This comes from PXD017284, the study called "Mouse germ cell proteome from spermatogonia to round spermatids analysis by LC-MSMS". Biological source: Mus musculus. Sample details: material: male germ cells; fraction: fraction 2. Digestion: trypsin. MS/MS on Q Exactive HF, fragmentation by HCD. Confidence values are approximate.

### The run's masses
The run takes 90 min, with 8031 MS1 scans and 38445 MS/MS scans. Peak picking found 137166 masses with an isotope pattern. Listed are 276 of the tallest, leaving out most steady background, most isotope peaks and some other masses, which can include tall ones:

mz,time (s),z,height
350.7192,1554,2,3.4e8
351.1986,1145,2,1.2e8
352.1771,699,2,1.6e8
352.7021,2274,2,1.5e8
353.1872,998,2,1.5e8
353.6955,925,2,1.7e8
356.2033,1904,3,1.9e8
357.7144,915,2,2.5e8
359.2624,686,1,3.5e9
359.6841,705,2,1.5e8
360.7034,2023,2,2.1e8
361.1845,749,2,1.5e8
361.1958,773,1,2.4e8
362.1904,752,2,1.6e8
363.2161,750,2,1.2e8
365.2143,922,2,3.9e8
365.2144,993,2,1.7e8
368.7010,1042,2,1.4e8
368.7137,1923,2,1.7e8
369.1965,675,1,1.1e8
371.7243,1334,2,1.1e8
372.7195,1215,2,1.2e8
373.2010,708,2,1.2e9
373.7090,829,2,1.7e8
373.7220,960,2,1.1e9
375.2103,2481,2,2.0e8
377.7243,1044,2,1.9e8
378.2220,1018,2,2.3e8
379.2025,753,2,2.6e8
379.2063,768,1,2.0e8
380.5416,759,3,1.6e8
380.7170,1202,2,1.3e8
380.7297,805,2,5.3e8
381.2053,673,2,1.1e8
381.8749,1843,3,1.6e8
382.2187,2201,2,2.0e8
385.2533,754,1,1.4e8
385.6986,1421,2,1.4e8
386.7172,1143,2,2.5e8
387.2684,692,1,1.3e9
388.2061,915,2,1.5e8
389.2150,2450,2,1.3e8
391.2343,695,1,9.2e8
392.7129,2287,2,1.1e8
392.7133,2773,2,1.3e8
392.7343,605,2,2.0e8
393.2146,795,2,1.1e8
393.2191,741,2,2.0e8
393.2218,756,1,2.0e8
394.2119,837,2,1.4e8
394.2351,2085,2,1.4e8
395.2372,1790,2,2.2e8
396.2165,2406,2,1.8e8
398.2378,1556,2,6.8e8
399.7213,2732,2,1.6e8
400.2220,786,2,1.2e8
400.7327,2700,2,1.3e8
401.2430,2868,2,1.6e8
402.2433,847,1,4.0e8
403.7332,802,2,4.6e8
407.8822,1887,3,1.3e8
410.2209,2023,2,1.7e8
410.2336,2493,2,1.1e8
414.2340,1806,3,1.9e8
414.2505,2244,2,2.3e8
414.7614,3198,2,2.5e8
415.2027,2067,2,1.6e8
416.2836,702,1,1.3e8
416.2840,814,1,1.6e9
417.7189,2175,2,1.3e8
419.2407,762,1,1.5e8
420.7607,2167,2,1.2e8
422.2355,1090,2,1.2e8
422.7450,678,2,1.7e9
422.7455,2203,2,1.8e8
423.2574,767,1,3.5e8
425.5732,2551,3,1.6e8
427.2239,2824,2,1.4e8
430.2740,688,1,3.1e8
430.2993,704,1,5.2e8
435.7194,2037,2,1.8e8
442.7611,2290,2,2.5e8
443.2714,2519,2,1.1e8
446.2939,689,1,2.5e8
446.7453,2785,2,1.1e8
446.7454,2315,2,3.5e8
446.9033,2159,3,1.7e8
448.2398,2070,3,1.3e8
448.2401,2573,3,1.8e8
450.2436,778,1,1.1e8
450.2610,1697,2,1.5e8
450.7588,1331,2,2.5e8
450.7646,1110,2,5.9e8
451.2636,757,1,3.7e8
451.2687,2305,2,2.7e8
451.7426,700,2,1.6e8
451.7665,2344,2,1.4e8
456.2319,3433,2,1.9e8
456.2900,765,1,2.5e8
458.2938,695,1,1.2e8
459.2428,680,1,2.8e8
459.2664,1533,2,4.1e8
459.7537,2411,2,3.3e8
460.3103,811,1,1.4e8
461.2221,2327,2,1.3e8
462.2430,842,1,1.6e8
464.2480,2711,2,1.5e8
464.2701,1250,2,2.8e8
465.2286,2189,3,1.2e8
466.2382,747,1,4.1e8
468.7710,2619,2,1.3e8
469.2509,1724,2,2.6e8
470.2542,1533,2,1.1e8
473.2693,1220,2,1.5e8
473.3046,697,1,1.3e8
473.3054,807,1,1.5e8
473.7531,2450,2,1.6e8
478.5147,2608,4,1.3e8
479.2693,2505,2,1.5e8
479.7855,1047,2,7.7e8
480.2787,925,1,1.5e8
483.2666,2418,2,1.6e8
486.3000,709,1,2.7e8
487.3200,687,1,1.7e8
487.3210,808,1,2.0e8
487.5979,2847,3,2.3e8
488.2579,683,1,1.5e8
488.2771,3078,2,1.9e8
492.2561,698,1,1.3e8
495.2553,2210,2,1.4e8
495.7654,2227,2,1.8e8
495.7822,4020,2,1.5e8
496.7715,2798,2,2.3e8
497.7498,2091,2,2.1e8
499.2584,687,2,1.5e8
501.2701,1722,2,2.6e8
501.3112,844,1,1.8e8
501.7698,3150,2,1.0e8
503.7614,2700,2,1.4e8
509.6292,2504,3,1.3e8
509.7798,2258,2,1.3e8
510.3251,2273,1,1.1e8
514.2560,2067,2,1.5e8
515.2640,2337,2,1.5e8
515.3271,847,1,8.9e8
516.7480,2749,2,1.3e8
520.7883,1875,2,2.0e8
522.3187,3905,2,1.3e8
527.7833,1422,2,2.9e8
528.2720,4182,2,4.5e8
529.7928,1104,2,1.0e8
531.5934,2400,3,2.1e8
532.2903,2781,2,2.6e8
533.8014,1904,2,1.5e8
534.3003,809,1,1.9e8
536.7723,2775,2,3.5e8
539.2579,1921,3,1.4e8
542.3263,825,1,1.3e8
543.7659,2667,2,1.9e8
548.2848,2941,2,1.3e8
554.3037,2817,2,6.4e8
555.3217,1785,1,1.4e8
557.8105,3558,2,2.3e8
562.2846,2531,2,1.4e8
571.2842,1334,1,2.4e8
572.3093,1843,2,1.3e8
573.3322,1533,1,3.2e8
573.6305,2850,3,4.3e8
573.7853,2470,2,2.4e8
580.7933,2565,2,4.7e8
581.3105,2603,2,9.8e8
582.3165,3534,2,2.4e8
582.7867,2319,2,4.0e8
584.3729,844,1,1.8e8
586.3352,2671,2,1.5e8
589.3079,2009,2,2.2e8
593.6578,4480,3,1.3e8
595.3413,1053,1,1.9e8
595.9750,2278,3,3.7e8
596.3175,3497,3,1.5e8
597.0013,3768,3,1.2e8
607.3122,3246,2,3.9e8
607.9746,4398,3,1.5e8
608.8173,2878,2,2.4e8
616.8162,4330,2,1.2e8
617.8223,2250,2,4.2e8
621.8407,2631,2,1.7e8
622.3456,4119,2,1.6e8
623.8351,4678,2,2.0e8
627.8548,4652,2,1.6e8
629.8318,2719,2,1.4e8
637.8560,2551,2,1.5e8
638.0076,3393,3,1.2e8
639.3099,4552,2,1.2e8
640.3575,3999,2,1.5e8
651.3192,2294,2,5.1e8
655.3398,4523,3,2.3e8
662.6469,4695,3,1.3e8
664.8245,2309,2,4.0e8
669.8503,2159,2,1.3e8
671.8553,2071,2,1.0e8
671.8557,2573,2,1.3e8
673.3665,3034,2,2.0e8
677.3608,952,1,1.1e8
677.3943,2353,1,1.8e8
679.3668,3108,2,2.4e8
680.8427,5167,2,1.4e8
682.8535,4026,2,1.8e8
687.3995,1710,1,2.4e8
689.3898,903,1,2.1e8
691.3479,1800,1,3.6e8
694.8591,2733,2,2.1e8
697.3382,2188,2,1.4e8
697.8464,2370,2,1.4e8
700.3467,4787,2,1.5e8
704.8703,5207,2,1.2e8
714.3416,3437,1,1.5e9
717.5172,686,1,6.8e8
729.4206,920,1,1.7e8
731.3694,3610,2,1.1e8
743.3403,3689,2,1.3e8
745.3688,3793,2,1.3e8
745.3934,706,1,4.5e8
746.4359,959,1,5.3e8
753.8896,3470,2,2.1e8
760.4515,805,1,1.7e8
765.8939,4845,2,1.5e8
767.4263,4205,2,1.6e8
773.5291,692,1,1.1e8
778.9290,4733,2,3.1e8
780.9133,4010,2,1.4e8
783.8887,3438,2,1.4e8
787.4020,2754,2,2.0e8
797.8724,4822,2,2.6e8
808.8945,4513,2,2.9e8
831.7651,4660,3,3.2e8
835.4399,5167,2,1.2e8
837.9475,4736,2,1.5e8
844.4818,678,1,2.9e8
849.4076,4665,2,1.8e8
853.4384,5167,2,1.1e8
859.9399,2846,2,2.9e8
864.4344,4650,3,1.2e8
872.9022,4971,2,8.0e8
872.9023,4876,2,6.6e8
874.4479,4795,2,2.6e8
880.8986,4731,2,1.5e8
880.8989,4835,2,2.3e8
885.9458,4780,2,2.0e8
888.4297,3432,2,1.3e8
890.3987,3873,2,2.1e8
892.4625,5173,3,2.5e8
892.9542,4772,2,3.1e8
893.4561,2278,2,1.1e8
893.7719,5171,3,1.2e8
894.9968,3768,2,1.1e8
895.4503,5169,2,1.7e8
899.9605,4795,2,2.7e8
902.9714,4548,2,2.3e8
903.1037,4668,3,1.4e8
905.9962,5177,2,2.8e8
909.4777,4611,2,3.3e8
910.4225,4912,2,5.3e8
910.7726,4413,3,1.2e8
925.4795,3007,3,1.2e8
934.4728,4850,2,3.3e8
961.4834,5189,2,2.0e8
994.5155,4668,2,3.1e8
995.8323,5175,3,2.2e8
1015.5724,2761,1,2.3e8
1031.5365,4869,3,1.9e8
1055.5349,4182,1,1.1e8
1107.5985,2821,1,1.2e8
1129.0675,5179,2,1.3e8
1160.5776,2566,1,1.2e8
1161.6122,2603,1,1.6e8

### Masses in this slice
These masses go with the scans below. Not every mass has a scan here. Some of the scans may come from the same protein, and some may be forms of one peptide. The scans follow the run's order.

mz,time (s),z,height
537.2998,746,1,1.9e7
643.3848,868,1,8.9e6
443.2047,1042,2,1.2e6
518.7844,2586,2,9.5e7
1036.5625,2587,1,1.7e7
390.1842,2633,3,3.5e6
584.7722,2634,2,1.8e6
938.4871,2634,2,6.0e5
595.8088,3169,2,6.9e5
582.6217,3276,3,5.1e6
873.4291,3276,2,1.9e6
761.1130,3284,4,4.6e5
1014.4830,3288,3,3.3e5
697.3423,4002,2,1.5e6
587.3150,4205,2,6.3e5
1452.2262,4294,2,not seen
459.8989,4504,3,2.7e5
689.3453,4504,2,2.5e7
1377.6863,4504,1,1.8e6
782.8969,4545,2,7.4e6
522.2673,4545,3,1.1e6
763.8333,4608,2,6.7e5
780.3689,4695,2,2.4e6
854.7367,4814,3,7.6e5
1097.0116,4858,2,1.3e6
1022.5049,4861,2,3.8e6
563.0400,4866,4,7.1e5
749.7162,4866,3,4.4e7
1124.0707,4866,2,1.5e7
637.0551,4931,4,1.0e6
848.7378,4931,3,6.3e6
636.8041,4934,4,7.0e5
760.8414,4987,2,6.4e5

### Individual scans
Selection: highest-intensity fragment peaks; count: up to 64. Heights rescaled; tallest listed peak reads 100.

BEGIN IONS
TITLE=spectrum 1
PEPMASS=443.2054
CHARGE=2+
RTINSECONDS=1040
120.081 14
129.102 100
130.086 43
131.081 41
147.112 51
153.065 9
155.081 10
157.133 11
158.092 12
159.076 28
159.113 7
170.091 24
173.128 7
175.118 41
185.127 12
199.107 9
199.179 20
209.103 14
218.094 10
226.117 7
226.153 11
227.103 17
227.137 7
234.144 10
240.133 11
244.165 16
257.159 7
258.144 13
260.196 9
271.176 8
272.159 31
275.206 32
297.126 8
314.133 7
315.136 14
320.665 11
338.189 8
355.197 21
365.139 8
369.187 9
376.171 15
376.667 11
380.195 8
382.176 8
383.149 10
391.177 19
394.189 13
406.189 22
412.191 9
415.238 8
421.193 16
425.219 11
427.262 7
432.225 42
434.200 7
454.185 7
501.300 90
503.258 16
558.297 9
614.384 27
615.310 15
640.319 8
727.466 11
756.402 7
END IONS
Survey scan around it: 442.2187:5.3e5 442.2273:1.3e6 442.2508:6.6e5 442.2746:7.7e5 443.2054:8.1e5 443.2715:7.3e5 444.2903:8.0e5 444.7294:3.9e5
Sequence: NMHAPGMK
Confidence in the match: almost certain
Assigned peaks:
y1 +K 147.11
y4 +PGM 432.23
y5 +A 503.26
y6 +H 640.32
y6++ 320.67
b3 +NMH 383.15
b4 +A 454.19
y1-H2O 129.10
y1-NH3 130.09
b3-H2O 365.14
a2 218.09
precursor-H2O++ 434.20

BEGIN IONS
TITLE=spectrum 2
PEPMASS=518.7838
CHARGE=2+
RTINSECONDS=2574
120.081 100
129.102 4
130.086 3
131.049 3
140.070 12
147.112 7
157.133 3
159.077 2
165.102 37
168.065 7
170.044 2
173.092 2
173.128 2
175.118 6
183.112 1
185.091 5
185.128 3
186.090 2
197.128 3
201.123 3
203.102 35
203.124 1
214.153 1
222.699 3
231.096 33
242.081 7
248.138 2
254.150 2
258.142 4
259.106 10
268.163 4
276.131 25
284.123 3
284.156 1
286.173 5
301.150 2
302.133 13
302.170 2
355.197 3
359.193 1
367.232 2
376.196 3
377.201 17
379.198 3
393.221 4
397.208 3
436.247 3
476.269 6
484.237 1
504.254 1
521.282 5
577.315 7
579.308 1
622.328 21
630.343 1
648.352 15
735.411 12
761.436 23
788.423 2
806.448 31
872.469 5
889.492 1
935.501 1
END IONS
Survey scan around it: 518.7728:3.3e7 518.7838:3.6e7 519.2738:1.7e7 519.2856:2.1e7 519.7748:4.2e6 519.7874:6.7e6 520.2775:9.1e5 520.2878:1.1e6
Sequence: FQIATVTEK
Confidence in the match: almost certain
Assigned peaks:
y1 +K 147.11
y3 +TE 377.20
y4 +V 476.27
y5 +T 577.32
y6 +A 648.35
y7 +I 761.44
y8 +Q 889.49
b2 +FQ 276.13
y1-H2O 129.10
y1-NH3 130.09
y2-H2O 258.14
y3-H2O 359.19
y6-H2O 630.34
y8-NH3 872.47
y8-H2O++ 436.25
b2-NH3 259.11
a2 248.14
int(IA-CO) 157.13
int(AT) 173.09
int(TV-CO) 173.13
int(TV-H2O) 183.11
int(IA) 185.13
int(TV) 201.12
int(IAT-H2O) 268.16
int(TVT-H2O) 284.16
int(IAT) 286.17
int(TVT) 302.17
imm(F) 120.08
Probable second peptide in the scan: TEALTQAFR [z=2] - y1 175.12, b2 231.10, b3 302.13, y3 393.22, y4 521.28, y5 622.33, y6 735.41, y7 806.45

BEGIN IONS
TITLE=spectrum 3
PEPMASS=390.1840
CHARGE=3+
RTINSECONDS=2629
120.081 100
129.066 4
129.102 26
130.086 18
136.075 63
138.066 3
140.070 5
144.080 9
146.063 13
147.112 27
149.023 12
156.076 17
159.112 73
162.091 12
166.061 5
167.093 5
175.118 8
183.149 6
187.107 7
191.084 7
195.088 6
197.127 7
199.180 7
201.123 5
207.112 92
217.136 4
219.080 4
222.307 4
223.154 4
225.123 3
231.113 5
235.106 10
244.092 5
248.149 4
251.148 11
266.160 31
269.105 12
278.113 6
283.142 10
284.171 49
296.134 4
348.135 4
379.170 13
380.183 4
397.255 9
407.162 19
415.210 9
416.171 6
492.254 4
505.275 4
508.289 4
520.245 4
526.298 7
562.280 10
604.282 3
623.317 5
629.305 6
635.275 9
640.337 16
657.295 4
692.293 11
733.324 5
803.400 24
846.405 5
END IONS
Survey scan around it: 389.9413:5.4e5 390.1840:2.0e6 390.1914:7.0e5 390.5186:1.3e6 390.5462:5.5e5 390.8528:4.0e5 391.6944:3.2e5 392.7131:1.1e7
Sequence: MSFYNELHK
Confidence in the match: almost certain
Assigned peaks:
y1 +K 147.11
y2 +H 284.17
y3 +L 397.26
y4 +E 526.30
y5 +N 640.34
y6 +Y 803.40
b2 +MS 219.08
y1-H2O 129.10
y1-NH3 130.09
y2-H2O 266.16
y4-H2O 508.29
y5-NH3 623.32
b3-H2O 348.14
a2 191.08
imm(F) 120.08
imm(Y) 136.08

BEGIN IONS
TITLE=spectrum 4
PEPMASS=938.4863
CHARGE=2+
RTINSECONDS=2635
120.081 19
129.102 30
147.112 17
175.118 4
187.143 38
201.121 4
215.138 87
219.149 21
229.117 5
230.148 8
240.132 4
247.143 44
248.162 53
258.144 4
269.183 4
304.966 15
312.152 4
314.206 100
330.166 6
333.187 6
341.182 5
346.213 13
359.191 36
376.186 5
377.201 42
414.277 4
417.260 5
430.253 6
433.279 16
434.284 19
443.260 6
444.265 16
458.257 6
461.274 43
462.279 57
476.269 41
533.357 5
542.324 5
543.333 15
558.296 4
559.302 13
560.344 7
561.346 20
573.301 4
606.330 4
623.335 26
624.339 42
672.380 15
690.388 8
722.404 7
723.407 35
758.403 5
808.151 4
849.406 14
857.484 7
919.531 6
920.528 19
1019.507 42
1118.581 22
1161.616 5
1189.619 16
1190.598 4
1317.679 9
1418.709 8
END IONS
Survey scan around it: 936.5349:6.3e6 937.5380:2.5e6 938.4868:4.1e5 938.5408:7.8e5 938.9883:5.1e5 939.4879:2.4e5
Sequence: KESLTQAVGLSTQAEGTR
Confidence in the match: highly likely
Assigned peaks:
y1 +R 175.12
y3 +GT 333.19
y8 849.41
y10 +GL 1019.51
y11 +V 1118.58
y12 +A 1189.62
y13 +Q 1317.68
y14 +T 1418.71
b2 +KE 258.14
b4 +SL 458.26
b5 +T 559.30
b7 +QA 758.40
b8 +V 857.48
b2-H2O 240.13
a2 230.15

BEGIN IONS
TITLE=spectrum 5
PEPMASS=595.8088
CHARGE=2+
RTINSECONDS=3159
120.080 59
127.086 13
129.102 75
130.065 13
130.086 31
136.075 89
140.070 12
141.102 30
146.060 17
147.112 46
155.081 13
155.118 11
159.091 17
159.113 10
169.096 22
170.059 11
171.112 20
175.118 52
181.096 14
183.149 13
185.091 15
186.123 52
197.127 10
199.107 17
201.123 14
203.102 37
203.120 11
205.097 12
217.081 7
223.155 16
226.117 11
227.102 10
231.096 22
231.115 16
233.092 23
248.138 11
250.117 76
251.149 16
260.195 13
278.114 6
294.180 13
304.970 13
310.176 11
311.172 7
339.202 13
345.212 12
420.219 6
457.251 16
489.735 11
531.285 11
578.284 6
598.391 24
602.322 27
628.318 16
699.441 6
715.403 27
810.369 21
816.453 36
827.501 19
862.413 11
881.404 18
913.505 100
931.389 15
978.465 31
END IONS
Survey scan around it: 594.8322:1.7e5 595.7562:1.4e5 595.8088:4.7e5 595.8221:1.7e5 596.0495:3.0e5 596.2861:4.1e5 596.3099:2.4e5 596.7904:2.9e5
Sequence: NYPTLANIER
Confidence in the match: almost certain
Assigned peaks:
y1 +R 175.12
y4 +NIE 531.29
y5 +A 602.32
y6 +L 715.40
y7 +T 816.45
y8 +P 913.51
y8++ 457.25
b2 +NY 278.11
a2 250.12
imm(Y) 136.08

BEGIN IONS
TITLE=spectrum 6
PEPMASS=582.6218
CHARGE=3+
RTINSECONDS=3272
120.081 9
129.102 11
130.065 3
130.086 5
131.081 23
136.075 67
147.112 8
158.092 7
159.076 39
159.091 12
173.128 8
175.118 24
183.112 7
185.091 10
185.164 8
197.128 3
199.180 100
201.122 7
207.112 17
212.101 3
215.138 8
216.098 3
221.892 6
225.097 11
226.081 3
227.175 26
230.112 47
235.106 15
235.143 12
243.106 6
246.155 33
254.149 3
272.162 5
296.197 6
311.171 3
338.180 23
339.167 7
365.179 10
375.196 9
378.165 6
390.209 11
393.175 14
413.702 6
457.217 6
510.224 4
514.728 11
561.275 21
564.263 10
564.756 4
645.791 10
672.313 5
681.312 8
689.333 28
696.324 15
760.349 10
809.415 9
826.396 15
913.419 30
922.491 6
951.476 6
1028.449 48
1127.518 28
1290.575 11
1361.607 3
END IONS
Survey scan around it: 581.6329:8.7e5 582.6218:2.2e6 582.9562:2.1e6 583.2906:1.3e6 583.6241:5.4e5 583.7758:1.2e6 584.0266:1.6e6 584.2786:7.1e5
Sequence: LLSAAYVDSHQWEAR
Confidence in the match: almost certain
Assigned peaks:
y1 +R 175.12
y2 +A 246.16
y3 +E 375.20
y4 +W 561.28
y5 +Q 689.33
y6 +H 826.40
y6++ 413.70
y7 +S 913.42
y7++ 457.22
y8 +D 1028.45
y8++ 514.73
y9 +V 1127.52
y9++ 564.26
y10 +Y 1290.58
y10++ 645.79
y11 +A 1361.61
y11++ 681.31
y13++ +SA 760.35
b2 +LL 227.18
y1-NH3 158.09
y5-NH3 672.31
b3-H2O 296.20
a2 199.18
int(SA-CO) 131.08
int(SA) 159.08
int(LS-CO) 173.13
int(LS-H2O) 183.11
int(LS) 201.12
int(AY-CO) 207.11
int(SAA-H2O) 212.10
int(SH) 225.10
int(SAA) 230.11
int(AY) 235.11
int(YVD) 378.17
int(SAAY) 393.18
imm(Y) 136.08
imm(W) 159.09

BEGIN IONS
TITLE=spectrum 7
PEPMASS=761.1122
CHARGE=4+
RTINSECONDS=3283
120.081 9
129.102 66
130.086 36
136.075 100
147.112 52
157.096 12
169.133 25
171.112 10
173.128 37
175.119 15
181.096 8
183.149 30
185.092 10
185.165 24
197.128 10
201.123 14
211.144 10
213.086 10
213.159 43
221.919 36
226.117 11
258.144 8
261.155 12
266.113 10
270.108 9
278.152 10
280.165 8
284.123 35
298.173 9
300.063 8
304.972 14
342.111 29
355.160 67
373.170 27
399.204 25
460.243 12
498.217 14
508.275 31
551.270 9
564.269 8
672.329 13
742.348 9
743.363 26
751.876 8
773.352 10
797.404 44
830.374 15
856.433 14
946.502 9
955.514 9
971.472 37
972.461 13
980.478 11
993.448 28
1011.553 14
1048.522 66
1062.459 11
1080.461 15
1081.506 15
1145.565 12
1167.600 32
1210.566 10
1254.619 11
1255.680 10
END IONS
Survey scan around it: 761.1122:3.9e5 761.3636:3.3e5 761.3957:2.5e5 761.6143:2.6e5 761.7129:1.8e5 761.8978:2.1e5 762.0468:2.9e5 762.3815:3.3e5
Sequence: SLGYHSGAGYSPDGVEPISPVSSPSLTHDK
Confidence in the match: highly likely
Assigned peaks:
y1 +K 147.11
y3 +HD 399.20
y7 797.40
y9 +SS 971.47
y11 +PV 1167.60
y12 +S 1254.62
b2 +SL 201.12
b3 +G 258.14
b8 773.35
b9 +G 830.37
b10 +Y 993.45
b11 +S 1080.46
y1-H2O 129.10
y1-NH3 130.09
b11-H2O 1062.46
a2 173.13
int(PDG) 270.11
int(PIS-H2O) 280.17
int(PIS) 298.17
int(PDGVE) 498.22
imm(Y) 136.08

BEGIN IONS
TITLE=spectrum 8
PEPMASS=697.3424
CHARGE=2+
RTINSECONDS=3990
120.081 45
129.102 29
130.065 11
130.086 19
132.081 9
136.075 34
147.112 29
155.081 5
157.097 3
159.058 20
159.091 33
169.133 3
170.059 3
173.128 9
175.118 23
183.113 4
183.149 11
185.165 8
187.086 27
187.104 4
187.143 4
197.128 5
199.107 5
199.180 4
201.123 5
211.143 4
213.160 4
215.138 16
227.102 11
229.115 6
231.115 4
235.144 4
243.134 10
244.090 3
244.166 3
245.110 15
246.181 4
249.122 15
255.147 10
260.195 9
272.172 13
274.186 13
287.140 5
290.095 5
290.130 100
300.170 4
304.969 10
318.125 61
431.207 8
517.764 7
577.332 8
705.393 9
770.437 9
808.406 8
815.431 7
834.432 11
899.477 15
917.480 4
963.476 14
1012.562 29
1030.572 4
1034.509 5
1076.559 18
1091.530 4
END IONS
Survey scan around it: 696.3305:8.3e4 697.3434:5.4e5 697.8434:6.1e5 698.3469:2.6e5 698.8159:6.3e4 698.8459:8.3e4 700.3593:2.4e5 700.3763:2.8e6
Sequence: MWLEEQGM[Oxidation]ILK
Confidence in the match: almost certain
Assigned peaks:
y1 +K 147.11
y2 +L 260.20
y5 +GM[Oxidation]I 577.33
y6 +Q 705.39
y7 +E 834.43
y8 +E 963.48
y9 +L 1076.56
b2 +MW 318.13
b3 +L 431.21
y1-H2O 129.10
y1-NH3 130.09
y7-CH4SO 770.44
y8-CH4SO 899.48
y9-CH4SO 1012.56
a2 290.13
imm(W) 159.09

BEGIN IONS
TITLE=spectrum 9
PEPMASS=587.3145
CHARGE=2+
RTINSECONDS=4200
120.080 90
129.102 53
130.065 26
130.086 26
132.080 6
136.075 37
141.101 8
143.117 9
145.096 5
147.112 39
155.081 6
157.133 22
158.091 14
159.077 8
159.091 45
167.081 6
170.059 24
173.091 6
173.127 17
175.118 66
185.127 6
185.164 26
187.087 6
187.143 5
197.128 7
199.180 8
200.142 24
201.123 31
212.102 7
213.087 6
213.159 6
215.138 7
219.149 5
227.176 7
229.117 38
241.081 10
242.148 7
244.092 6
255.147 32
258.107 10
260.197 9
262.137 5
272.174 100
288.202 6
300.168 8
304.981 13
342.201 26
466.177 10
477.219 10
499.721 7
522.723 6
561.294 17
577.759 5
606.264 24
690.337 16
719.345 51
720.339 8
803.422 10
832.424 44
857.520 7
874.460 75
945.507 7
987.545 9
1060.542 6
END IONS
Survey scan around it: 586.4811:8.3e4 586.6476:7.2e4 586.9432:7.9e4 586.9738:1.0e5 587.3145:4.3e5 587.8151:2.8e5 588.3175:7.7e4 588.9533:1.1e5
Sequence: LDILLENMGR
Confidence in the match: almost certain
Assigned peaks:
y1 +R 175.12
y4 +NMG 477.22
y5 +E 606.26
y6 +L 719.35
y7 +L 832.42
y8 +I 945.51
y9 +D 1060.54
b2 +LD 229.12
b3 +I 342.20
y1-NH3 158.09
a2 201.12

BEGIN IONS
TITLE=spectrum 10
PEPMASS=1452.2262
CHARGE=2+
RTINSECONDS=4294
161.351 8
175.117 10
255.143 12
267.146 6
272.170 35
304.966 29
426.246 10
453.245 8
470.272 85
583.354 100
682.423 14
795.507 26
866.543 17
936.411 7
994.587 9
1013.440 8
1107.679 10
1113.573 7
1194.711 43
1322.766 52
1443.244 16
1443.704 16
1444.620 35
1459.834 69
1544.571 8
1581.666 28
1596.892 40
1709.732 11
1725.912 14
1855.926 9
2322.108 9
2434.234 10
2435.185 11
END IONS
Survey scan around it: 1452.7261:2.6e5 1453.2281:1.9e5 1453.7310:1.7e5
Sequence: LGTGFSDEELEEHHQSLQALVLPTPR
Confidence in the match: almost certain
Assigned peaks:
y1 +R 175.12
y2 +P 272.17
y4 +PT 470.27
y5 +L 583.35
y6 +V 682.42
y7 +L 795.51
y8 +A 866.54
y9 +Q 994.59
y10 +L 1107.68
y11 +S 1194.71
y12 +Q 1322.77
y13 +H 1459.83
y14 +H 1596.89
y15 +E 1725.91
y19++ 1113.57
b13 1444.62
b14 +H 1581.67
b15 +Q 1709.73
y2-NH3 255.14
y4-NH3 453.25
precursor-H2O++ 1443.24
precursor-NH3++ 1443.70

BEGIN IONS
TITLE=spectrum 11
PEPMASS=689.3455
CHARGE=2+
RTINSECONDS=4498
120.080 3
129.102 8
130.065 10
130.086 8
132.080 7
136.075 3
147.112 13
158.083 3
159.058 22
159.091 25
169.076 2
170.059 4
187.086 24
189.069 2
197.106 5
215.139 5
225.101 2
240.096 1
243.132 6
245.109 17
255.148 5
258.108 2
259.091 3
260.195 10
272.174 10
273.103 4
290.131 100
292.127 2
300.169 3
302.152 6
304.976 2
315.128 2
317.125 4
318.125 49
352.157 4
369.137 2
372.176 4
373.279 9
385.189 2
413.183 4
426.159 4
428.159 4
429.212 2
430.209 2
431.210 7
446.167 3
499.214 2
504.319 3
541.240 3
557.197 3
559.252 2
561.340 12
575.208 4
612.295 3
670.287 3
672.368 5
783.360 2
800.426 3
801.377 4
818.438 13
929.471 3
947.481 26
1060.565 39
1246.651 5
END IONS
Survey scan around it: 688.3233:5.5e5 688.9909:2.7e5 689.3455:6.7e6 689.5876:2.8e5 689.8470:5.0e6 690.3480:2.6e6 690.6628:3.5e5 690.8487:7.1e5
Compared with scan 8, this peptide measures about 15.99 Da lighter. The peaks in common include scan 8's b2, b3, y1 and y2. Moved by the same mass: scan 8's y5 to 561.34, y7 to 818.44, y8 to 947.48, y9 to 1060.57.
Sequence: MWLEEQGMILK
Confidence in the match: almost certain
Assigned peaks:
y1 +K 147.11
y2 +L 260.20
y3 +I 373.28
y4 +M 504.32
y5 +G 561.34
y7 +EQ 818.44
y8 +E 947.48
y9 +L 1060.57
y10 +W 1246.65
b2 +MW 318.13
b3 +L 431.21
y1-H2O 129.10
y1-NH3 130.09
y6-NH3 672.37
y7-H2O 800.43
y8-H2O 929.47
a2 290.13
int(GM) 189.07
int(LE-CO) 215.14
int(EQ-H2O) 240.10
int(LE) 243.13
int(EQ) 258.11
int(EE) 259.09
int(WL-CO) 272.17
int(WL) 300.17
int(GMI) 302.15
int(EQG) 315.13
int(QGM) 317.13
int(LEE) 372.18
int(WLE) 429.21
int(QGMI) 430.21
int(EQGM) 446.17
imm(W) 159.09

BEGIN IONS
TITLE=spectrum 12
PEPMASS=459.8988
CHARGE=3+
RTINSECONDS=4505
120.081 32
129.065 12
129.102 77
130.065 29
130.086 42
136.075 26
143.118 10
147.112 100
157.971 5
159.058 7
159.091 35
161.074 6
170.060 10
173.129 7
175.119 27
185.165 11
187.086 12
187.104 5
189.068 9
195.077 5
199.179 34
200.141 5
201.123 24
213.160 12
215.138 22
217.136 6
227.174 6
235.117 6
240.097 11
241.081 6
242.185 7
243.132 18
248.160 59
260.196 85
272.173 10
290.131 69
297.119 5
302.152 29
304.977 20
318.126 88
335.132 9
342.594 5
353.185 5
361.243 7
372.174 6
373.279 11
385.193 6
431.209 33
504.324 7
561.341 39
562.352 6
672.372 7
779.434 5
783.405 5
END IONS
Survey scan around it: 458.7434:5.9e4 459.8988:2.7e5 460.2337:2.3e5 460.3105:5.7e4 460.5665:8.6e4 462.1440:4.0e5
Same neutral mass as scan 11, at another charge and at about the same time. Shared peaks include scan 11's b2, b3, y1, y2, y3, y4 and y5.
Sequence: MWLEEQGMILK
Confidence in the match: almost certain
Assigned peaks:
y1 +K 147.11
y2 +L 260.20
y3 +I 373.28
y4 +M 504.32
y5 +G 561.34
b2 +MW 318.13
b3 +L 431.21
y1-H2O 129.10
y1-NH3 130.09
y2-H2O 242.19
y6-NH3 672.37
a2 290.13
int(GM-CO) 161.07
int(GM) 189.07
int(IL-CO) 199.18
int(LE-CO) 215.14
int(IL) 227.17
int(LE) 243.13
int(GMI) 302.15
int(LEE) 372.17
imm(W) 159.09

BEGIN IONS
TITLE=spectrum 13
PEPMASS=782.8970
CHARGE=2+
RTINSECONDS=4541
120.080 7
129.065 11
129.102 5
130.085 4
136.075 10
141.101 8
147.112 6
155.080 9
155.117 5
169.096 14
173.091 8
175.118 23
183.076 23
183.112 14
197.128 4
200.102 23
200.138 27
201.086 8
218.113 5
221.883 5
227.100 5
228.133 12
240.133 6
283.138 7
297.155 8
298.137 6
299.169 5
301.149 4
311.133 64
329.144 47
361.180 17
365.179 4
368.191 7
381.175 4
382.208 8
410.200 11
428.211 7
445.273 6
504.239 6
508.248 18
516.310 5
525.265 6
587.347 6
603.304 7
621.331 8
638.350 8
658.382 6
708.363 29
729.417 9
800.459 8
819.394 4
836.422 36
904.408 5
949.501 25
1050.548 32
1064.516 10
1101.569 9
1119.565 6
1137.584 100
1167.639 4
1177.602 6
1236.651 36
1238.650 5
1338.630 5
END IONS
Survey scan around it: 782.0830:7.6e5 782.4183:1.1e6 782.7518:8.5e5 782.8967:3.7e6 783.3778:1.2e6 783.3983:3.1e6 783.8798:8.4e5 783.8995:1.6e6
Sequence: EAQVSTLQSLFGER
Confidence in the match: almost certain
Assigned peaks:
y1 +R 175.12
y3 +GE 361.18
y4 +F 508.25
y5 +L 621.33
y6 +S 708.36
y7 +Q 836.42
y8 +L 949.50
y9 +T 1050.55
y10 +S 1137.58
y11 +V 1236.65
b2 +EA 201.09
b3 +Q 329.14
b4 +V 428.21
y7-NH3 819.39
y10-H2O 1119.57
b2-H2O 183.08
b3-H2O 311.13
b4-H2O 410.20
a2 173.09
a3 301.15
int(AQ) 200.10
int(QV-CO) 200.14
int(QV) 228.13
int(AQV) 299.17
imm(F) 120.08

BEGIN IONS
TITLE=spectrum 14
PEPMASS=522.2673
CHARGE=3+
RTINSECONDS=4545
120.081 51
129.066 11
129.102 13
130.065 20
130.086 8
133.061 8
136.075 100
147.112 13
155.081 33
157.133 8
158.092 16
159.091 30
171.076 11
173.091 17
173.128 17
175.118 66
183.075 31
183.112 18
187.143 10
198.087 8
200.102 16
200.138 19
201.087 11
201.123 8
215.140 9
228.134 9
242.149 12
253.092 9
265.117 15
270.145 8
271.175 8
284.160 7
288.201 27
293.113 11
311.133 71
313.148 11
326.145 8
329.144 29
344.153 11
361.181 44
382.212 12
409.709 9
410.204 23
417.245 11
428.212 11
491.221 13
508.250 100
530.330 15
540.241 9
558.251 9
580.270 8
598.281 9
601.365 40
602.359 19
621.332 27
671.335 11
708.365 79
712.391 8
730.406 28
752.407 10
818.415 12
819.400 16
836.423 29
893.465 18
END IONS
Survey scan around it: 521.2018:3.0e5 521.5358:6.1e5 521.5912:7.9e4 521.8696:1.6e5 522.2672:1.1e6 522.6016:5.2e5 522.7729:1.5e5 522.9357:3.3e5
The same neutral mass as scan 13, at another charge and at about the same time. Shared peaks include scan 13's b3, b4, y1, y3, y4, y5, y6 and y7.
Sequence: EAQVSTLQSLFGER
Confidence in the match: almost certain
Assigned peaks:
y1 +R 175.12
y3 +GE 361.18
y4 +F 508.25
y5 +L 621.33
y6 +S 708.37
y7 +Q 836.42
b2 +EA 201.09
b3 +Q 329.14
b4 +V 428.21
y1-NH3 158.09
y3-NH3 344.15
y4-NH3 491.22
y7-H2O 818.42
y7-NH3 819.40
y7-H2O++ 409.71
b2-H2O 183.08
b3-H2O 311.13
b4-H2O 410.20
b6-H2O 598.28
a2 173.09
int(SL-CO) 173.13
int(SL-H2O) 183.11
int(TL-CO) 187.14
int(AQ) 200.10
int(QV-CO) 200.14
int(SL) 201.12
int(TL) 215.14
int(QV) 228.13
int(LQ) 242.15
imm(F) 120.08

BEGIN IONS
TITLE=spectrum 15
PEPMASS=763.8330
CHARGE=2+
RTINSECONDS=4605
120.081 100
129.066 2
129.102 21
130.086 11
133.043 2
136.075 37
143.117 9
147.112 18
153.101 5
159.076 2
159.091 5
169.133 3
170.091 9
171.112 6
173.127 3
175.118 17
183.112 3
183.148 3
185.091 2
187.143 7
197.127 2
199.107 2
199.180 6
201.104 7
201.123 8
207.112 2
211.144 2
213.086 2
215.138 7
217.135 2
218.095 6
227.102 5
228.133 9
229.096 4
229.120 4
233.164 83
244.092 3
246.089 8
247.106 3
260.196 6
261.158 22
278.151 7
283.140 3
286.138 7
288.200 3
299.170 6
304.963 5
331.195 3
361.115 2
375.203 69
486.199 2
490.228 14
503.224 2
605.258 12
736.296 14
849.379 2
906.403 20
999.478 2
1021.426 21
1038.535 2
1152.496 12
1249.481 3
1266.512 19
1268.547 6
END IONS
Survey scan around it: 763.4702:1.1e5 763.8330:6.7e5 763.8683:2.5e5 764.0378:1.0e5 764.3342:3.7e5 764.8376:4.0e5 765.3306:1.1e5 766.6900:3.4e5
Sequence: FINMN[Deamidated]GLMDDPMK
Confidence in the match: almost certain
Assigned peaks:
y1 +K 147.11
y2 +M 278.15
y4 +DP 490.23
y5 +D 605.26
y6 +M 736.30
y7 +L 849.38
y8 +G 906.40
y9 +N[Deamidated] 1021.43
y11 +NM 1266.51
b2 +FI 261.16
b3 +N 375.20
y1-H2O 129.10
y1-NH3 130.09
y11-NH3 1249.48
a2 233.16
int(GL-CO) 143.12
int(GL) 171.11
int(DP-CO) 185.09
int(DP) 213.09
int(NM-CO) 218.10
int(IN) 228.13
int(NM) 246.09
int(N[Deamidated]GL) 286.14
int(NMN[Deamidated]) 361.12
imm(F) 120.08

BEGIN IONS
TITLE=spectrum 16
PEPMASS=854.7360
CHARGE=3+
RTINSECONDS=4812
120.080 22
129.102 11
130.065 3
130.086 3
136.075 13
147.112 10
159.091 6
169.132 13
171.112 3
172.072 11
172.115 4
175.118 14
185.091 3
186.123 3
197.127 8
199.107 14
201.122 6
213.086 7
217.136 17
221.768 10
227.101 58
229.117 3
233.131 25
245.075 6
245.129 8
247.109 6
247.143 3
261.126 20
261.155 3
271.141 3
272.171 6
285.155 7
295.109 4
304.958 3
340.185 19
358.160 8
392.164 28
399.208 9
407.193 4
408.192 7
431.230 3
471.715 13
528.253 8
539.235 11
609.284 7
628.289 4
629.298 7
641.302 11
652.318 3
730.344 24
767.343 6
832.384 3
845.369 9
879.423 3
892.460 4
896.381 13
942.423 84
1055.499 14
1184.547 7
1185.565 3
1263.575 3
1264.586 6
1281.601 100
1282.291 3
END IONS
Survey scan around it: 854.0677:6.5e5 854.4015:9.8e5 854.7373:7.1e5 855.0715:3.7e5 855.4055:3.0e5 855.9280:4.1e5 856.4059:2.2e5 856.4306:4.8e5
Sequence: M[Oxidation]IMFLDELGNVPELPDTTEHSR with an M+2 precursor
Confidence in the match: more likely than not
Lower-ranked matches: MIM[Oxidation]FLDELGNVPELPDTTEHSR with an M+2 precursor - less likely
The site of the modification is ambiguous.
Assigned peaks (best match):
y1 +R 175.12
y3 +HS 399.21
y4 +E 528.25
y5 +T 629.30
y6 +T 730.34
y7 +D 845.37
y8 +P 942.42
y8++ 471.72
y9 +L 1055.50
y10 +E 1184.55
y11 +P 1281.60
y11++ 641.30
b2 +M[Oxidation]I 261.13
b3 +M 392.16
b4 +F 539.24
b5 +L 652.32
b6 +D 767.34
b7 +E 896.38
y11-NH3 1264.59
b2-CH4SO 197.13
b7-CH4SO 832.38
a2 233.13
int(LG) 171.11
int(GN) 172.07
int(PD-CO) 185.09
int(PE-CO) 199.11
int(LD-CO) 201.12
int(PD) 213.09
int(IM-CO) 217.14
int(PE) 227.10
int(LD) 229.12
int(DE) 245.08
int(IM) 245.13
int(GNV) 271.14
int(LGN) 285.16
int(PEL) 340.19
int(LDE) 358.16
imm(F) 120.08

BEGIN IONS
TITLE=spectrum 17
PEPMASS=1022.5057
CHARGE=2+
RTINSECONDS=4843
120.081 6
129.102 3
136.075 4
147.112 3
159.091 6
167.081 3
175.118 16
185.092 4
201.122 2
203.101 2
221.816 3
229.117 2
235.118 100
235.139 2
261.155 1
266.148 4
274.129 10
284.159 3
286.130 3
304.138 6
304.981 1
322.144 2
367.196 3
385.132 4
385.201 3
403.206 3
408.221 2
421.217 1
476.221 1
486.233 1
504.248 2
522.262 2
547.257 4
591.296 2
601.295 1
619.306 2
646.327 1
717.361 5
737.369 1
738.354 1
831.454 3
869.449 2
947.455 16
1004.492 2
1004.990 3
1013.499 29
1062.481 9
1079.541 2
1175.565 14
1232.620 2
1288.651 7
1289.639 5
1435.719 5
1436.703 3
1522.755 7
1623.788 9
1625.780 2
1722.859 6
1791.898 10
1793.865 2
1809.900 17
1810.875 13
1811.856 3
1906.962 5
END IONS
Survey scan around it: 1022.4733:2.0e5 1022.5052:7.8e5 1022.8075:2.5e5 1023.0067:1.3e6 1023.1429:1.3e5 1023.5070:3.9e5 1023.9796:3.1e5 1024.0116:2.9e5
Sequence: HPSVTSFILDTEAVAWDR
Confidence in the match: almost certain
Assigned peaks:
y1 +R 175.12
y3 +WD 476.22
y4 +A 547.26
y5 +V 646.33
y6 +A 717.36
y8 +TE 947.46
y9 +D 1062.48
y10 +L 1175.57
y11 +I 1288.65
y12 +F 1435.72
y13 +S 1522.76
y14 +T 1623.79
y15 +V 1722.86
y16 +S 1809.90
y17 +P 1906.96
b2 +HP 235.12
b4 +SV 421.22
b5 +T 522.26
b8 +SFI 869.45
y16-H2O 1791.90
b3-H2O 304.14
b4-H2O 403.21
b5-H2O 504.25
b6-H2O 591.30
b7-H2O 738.35
b10-H2O 1079.54
precursor-H2O++ 1013.50
int(PS-H2O) 167.08
int(PS) 185.09
int(VT) 201.12
int(LD) 229.12
int(PSV-H2O) 266.15
int(PSV) 284.16
int(PSVTSF) 619.31
imm(F) 120.08
imm(W) 159.09

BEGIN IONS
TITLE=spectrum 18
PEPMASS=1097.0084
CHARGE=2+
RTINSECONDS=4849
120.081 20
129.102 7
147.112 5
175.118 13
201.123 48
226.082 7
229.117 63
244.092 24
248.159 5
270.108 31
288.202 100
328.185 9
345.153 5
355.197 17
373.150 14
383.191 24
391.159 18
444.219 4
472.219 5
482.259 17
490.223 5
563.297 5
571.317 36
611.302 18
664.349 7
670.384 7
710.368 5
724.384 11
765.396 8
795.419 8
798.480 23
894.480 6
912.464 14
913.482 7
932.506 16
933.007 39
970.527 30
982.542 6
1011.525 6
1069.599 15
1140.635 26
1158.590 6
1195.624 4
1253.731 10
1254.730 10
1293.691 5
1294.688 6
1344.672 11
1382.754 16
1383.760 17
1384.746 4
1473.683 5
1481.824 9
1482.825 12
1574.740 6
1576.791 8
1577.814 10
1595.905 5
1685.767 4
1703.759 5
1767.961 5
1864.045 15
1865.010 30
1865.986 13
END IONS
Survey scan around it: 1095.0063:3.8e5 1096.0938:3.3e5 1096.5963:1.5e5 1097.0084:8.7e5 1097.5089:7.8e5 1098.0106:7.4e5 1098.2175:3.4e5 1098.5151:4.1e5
Sequence: ENFVETEGEFVFTTSLDTK
Confidence in the match: almost certain
Assigned peaks:
y1 +K 147.11
y2 +T 248.16
y5 +SLD 563.30
y6 +T 664.35
y7 +T 765.40
y8 +F 912.46
y9 +V 1011.53
y10 +F 1158.59
y12 +GE 1344.67
y13 +E 1473.68
y14 +T 1574.74
y15 +E 1703.76
b2 +EN 244.09
b3 +F 391.16
b4 +V 490.22
y1-H2O 129.10
y15-H2O 1685.77
b2-H2O 226.08
b3-H2O 373.15
b4-H2O 472.22
imm(F) 120.08
Probable second peptide in the scan: DIVPGDIVEIAVGDKVPADIR [z=2] - y1 175.12, b2 229.12, y2 288.20, b3 328.19, b5 482.26, y5 571.32, y6 670.38, b7 710.37, y7 798.48, y9 970.53, y10 1069.60, y11 1140.64, y13 1382.75, y14 1481.82

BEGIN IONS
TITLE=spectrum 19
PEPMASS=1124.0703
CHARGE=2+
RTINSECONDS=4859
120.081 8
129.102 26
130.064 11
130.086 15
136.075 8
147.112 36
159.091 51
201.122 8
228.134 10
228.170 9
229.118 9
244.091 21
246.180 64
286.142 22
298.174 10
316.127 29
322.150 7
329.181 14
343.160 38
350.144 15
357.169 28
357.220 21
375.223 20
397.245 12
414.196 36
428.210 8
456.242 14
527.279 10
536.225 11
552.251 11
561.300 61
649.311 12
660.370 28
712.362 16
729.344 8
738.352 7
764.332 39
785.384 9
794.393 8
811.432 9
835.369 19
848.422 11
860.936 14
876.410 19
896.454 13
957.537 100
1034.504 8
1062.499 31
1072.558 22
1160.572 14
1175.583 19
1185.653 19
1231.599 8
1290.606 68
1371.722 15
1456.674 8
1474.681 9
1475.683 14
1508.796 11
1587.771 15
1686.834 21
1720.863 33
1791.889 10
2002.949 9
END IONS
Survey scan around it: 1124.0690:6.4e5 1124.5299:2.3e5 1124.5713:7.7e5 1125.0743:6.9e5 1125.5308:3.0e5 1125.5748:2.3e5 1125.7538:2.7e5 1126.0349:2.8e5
Sequence: IDGAVAPDHWLDPSIVWEVK
Confidence in the match: almost certain
Assigned peaks:
y1 +K 147.11
y2 +V 246.18
y3 +E 375.22
y4 +W 561.30
y5 +V 660.37
y8 +PSI 957.54
y9 +D 1072.56
y10 +L 1185.65
y11 +W 1371.72
y12 +H 1508.80
y14 +PD 1720.86
y14++ 860.94
y15 +A 1791.89
y15++ 896.45
b2 +ID 229.12
b3 +G 286.14
b5 +AV 456.24
b6 +A 527.28
b9 +PDH 876.41
b10 +W 1062.50
b11 +L 1175.58
b12 +D 1290.61
b14 +PS 1474.68
b15 +I 1587.77
b15++ 794.39
b16 +V 1686.83
y1-H2O 129.10
y1-NH3 130.09
y2-H2O 228.17
b14-H2O 1456.67
b15-H2O++ 785.38
a2 201.12
a9 848.42
a10 1034.50
int(GAV) 228.13
int(DGA) 244.09
int(PSI) 298.17
int(WE) 316.13
int(DGAV) 343.16
int(PDH) 350.14
int(PSIV) 397.25
int(PDHW) 536.23
int(DHWL) 552.25
int(PDHWL) 649.31
int(PSIVWE) 712.36
int(PDHWLD) 764.33
imm(W) 159.09
b14 M+1 1475.68

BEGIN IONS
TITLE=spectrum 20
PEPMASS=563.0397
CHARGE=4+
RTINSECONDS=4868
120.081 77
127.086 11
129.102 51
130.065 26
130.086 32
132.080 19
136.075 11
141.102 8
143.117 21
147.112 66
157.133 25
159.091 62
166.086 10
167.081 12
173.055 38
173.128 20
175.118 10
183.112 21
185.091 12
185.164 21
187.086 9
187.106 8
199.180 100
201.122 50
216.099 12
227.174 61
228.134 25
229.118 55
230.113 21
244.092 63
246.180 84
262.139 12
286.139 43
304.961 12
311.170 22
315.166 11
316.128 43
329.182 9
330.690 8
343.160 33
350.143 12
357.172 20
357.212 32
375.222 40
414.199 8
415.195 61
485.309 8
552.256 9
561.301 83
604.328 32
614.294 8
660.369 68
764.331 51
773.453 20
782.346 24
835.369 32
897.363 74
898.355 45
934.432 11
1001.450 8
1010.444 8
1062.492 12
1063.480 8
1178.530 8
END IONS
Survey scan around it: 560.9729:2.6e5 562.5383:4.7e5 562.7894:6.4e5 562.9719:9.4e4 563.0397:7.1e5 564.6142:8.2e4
Sequence: IDGAVAPDHWLDPSIVWEVK with an M+2 precursor
Confidence in the match: almost certain
Assigned peaks:
y1 +K 147.11
y2 +V 246.18
y3 +E 375.22
y4 +W 561.30
y5 +V 660.37
y5++ 330.69
y6 +I 773.45
b2 +ID 229.12
b3 +G 286.14
b4 +A 357.17
b10 1062.49
y1-H2O 129.10
y1-NH3 130.09
y3-H2O 357.21
a2 201.12
a4 329.18
int(GAV) 228.13
int(DGA) 244.09
int(DGAV) 343.16
int(PDH) 350.14
int(WLD) 415.20
int(DHWL) 552.26
int(PDHWLD) 764.33
imm(W) 159.09

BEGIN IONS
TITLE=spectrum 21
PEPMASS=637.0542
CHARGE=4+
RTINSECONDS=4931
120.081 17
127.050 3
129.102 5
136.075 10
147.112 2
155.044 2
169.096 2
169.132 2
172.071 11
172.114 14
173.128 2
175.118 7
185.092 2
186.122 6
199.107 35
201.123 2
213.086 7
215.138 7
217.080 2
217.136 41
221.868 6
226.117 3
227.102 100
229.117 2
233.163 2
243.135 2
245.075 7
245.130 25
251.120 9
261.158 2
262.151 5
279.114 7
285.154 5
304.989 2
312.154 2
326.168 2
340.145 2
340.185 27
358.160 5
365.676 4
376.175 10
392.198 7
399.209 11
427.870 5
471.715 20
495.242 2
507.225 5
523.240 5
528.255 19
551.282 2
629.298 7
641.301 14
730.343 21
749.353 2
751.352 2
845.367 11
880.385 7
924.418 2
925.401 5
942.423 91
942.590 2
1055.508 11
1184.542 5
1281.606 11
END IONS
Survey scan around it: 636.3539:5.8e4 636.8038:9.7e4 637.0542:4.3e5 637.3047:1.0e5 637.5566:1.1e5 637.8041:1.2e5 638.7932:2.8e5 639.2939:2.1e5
Sequence: MIMFLDELGNVPELPDTTEHSR with an M+1 precursor
Confidence in the match: highly likely
Assigned peaks:
y1 +R 175.12
y2 +S 262.15
y3 +H 399.21
y4 +E 528.26
y5 +T 629.30
y6 +T 730.34
y6++ 365.68
y7 +D 845.37
y8 +P 942.42
y8++ 471.72
y9 +L 1055.51
y10 +E 1184.54
y11 +P 1281.61
y11++ 641.30
y11+++ 427.87
b2 +MI 245.13
b3 +M 376.18
b4 +F 523.24
b6 +LD 751.35
b7 +E 880.39
y8-H2O 924.42
y8-NH3 925.40
b3-H2O 358.16
a2 217.14
a4 495.24
int(GN) 172.07
int(PD-CO) 185.09
int(PE-CO) 199.11
int(LD-CO) 201.12
int(PD) 213.09
int(EL-CO) 215.14
int(DT) 217.08
int(PE) 227.10
int(LD) 229.12
int(FL-CO) 233.16
int(EL) 243.14
int(DE) 245.08
int(MF-CO) 251.12
int(FL) 261.16
int(MF) 279.11
int(LGN) 285.15
int(VPE) 326.17
int(PEL) 340.19
int(IMF) 392.20
int(MFLD) 507.23
imm(F) 120.08

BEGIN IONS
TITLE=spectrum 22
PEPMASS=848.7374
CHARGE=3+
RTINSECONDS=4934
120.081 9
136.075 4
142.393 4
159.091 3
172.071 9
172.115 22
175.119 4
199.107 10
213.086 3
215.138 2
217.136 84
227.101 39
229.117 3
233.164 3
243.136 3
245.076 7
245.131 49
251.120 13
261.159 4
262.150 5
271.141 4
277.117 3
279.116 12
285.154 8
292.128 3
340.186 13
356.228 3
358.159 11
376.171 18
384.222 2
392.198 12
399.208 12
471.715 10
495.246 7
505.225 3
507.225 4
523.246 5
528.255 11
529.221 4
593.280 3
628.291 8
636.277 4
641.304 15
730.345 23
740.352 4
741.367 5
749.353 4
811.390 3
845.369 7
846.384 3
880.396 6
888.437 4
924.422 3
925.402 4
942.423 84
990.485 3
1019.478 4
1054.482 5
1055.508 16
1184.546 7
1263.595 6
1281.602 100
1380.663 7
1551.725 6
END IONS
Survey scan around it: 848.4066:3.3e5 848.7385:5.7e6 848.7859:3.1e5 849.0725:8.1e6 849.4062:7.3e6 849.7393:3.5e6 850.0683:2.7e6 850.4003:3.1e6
Sequence: MIMFLDELGNVPELPDTTEHSR
Confidence in the match: almost certain
Assigned peaks:
y1 +R 175.12
y2 +S 262.15
y3 +H 399.21
y4 +E 528.26
y6 +TT 730.35
y7 +D 845.37
y8 +P 942.42
y8++ 471.72
y9 +L 1055.51
y10 +E 1184.55
y11 +P 1281.60
y11++ 641.30
y12 +V 1380.66
y14 +GN 1551.73
b2 +MI 245.13
b3 +M 376.17
b7 880.40
b11 1263.60
y8-H2O 924.42
y8-NH3 925.40
y16-H2O++ 888.44
b3-H2O 358.16
b4-H2O 505.23
a2 217.14
int(GN) 172.07
int(PE-CO) 199.11
int(PD) 213.09
int(PE) 227.10
int(LD) 229.12
int(FL-CO) 233.16
int(DE) 245.08
int(MF-CO) 251.12
int(FL) 261.16
int(GNV) 271.14
int(MF) 279.12
int(LGN) 285.15
int(PEL) 340.19
int(LGNV) 384.22
int(IMF) 392.20
int(MFLD) 507.23
imm(F) 120.08

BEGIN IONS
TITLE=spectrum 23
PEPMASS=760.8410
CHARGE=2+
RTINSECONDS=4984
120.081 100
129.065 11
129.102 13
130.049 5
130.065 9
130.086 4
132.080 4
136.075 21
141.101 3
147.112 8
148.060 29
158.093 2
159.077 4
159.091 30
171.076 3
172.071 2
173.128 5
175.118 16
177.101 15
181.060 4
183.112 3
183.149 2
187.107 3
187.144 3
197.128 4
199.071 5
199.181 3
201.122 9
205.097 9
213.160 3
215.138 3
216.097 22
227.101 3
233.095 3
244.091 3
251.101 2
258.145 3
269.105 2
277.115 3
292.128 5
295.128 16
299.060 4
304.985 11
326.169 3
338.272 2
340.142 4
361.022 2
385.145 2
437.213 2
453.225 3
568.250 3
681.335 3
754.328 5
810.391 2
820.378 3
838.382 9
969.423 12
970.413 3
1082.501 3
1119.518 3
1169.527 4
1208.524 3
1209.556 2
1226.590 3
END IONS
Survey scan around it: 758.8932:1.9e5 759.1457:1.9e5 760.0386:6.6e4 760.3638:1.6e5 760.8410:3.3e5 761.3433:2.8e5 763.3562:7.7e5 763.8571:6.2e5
Sequence: TNWDIAHMISGFE
Confidence in the match: almost certain
Assigned peaks:
y1 +E 148.06
y2 +F 295.13
y7 820.38
y10 +DIA 1119.52
b2 +TN 216.10
b7 838.38
b8 +M 969.42
b9 +I 1082.50
b10 +S 1169.53
y1-H2O 130.05
y2-H2O 277.12
b2-NH3 199.07
b3-NH3 385.15
a7 810.39
int(IS-CO) 173.13
int(GF-CO) 177.10
int(IS-H2O) 183.11
int(IS) 201.12
int(GF) 205.10
int(ISG) 258.15
int(HM) 269.11
int(SGF) 292.13
int(AHM) 340.14
int(DIAH) 437.21
int(IAHM) 453.23
imm(F) 120.08
imm(W) 159.09

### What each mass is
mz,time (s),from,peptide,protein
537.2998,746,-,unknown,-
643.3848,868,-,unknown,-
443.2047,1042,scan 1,NMHAPGMK,Nufip1
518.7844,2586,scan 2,FQIATVTEK,Psmb4
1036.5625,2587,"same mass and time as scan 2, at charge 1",FQIATVTEK,Psmb4
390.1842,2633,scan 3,MSFYNELHK,Nup188
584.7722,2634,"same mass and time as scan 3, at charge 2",MSFYNELHK,Nup188
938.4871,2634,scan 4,KESLTQAVGLSTQAEGTR,Nup188
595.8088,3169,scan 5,NYPTLANIER,Nufip1
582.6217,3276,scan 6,LLSAAYVDSHQWEAR,Mrps27
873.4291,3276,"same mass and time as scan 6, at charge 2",LLSAAYVDSHQWEAR,Mrps27
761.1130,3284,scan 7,SLGYHSGAGYSPDGVEPISPVSSPSLTHDK,Ncor2
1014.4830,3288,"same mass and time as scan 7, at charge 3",SLGYHSGAGYSPDGVEPISPVSSPSLTHDK,Ncor2
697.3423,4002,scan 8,MWLEEQGM[Oxidation]ILK,Lig1
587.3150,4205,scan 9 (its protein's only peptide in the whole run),LDILLENMGR,Glb1l (rests on one peptide)
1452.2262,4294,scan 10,LGTGFSDEELEEHHQSLQALVLPTPR,Lig1
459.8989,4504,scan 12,MWLEEQGMILK,Lig1
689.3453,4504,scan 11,MWLEEQGMILK,Lig1
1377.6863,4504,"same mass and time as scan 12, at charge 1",MWLEEQGMILK,Lig1
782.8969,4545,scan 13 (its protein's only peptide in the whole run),EAQVSTLQSLFGER,Orc5 (rests on one peptide)
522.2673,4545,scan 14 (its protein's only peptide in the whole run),EAQVSTLQSLFGER,Orc5 (rests on one peptide)
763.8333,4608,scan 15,FINMN[Deamidated]GLMDDPMK,Ncor2
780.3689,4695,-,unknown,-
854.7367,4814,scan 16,M[Oxidation]IMFLDELGNVPELPDTTEHSR with an M+2 precursor (site uncertain),Rasa1
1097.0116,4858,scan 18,ENFVETEGEFVFTTSLDTK,Lig1
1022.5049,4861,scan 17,HPSVTSFILDTEAVAWDR,Lig1
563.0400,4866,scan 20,IDGAVAPDHWLDPSIVWEVK with an M+2 precursor,Lig1
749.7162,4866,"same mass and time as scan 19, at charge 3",IDGAVAPDHWLDPSIVWEVK,Lig1
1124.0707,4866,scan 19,IDGAVAPDHWLDPSIVWEVK,Lig1
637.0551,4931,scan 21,MIMFLDELGNVPELPDTTEHSR with an M+1 precursor,Rasa1
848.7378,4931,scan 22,MIMFLDELGNVPELPDTTEHSR,Rasa1
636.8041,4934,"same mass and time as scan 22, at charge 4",MIMFLDELGNVPELPDTTEHSR,Rasa1
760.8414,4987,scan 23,TNWDIAHMISGFE,Psmb4

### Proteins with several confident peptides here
- Scans 1 and 5: 2 peptides of FMR1-interacting protein NUFIP1 (Nufip1, Q9QXX8). These scans cover residues 210-217 and 237-246 of its 484 residues.
- Scans 2 and 23: 2 peptides of Proteasome subunit beta type-4 (Psmb4, P99026). These scans cover residues 232-240 and 252-264 of its 264 residues.
- Scans 3 and 4: 2 peptides of Nucleoporin NUP188 (Nup188, Q6ZQH8). These scans cover residues 471-479 and 1638-1655 of its 1759 residues.
- Scans 7 and 15: 2 peptides of Nuclear receptor corepressor 2 (Ncor2, Q9WU42). These scans cover residues 409-421 and 1994-2023 of its 2472 residues.
- Scans 8, 10, 11, 12, 17, 18, 19 and 20: 5 peptides of DNA ligase 1 (Lig1, P37913). These scans cover residues 492-502, 608-625, 682-700, 794-819 and 824-843 of its 916 residues.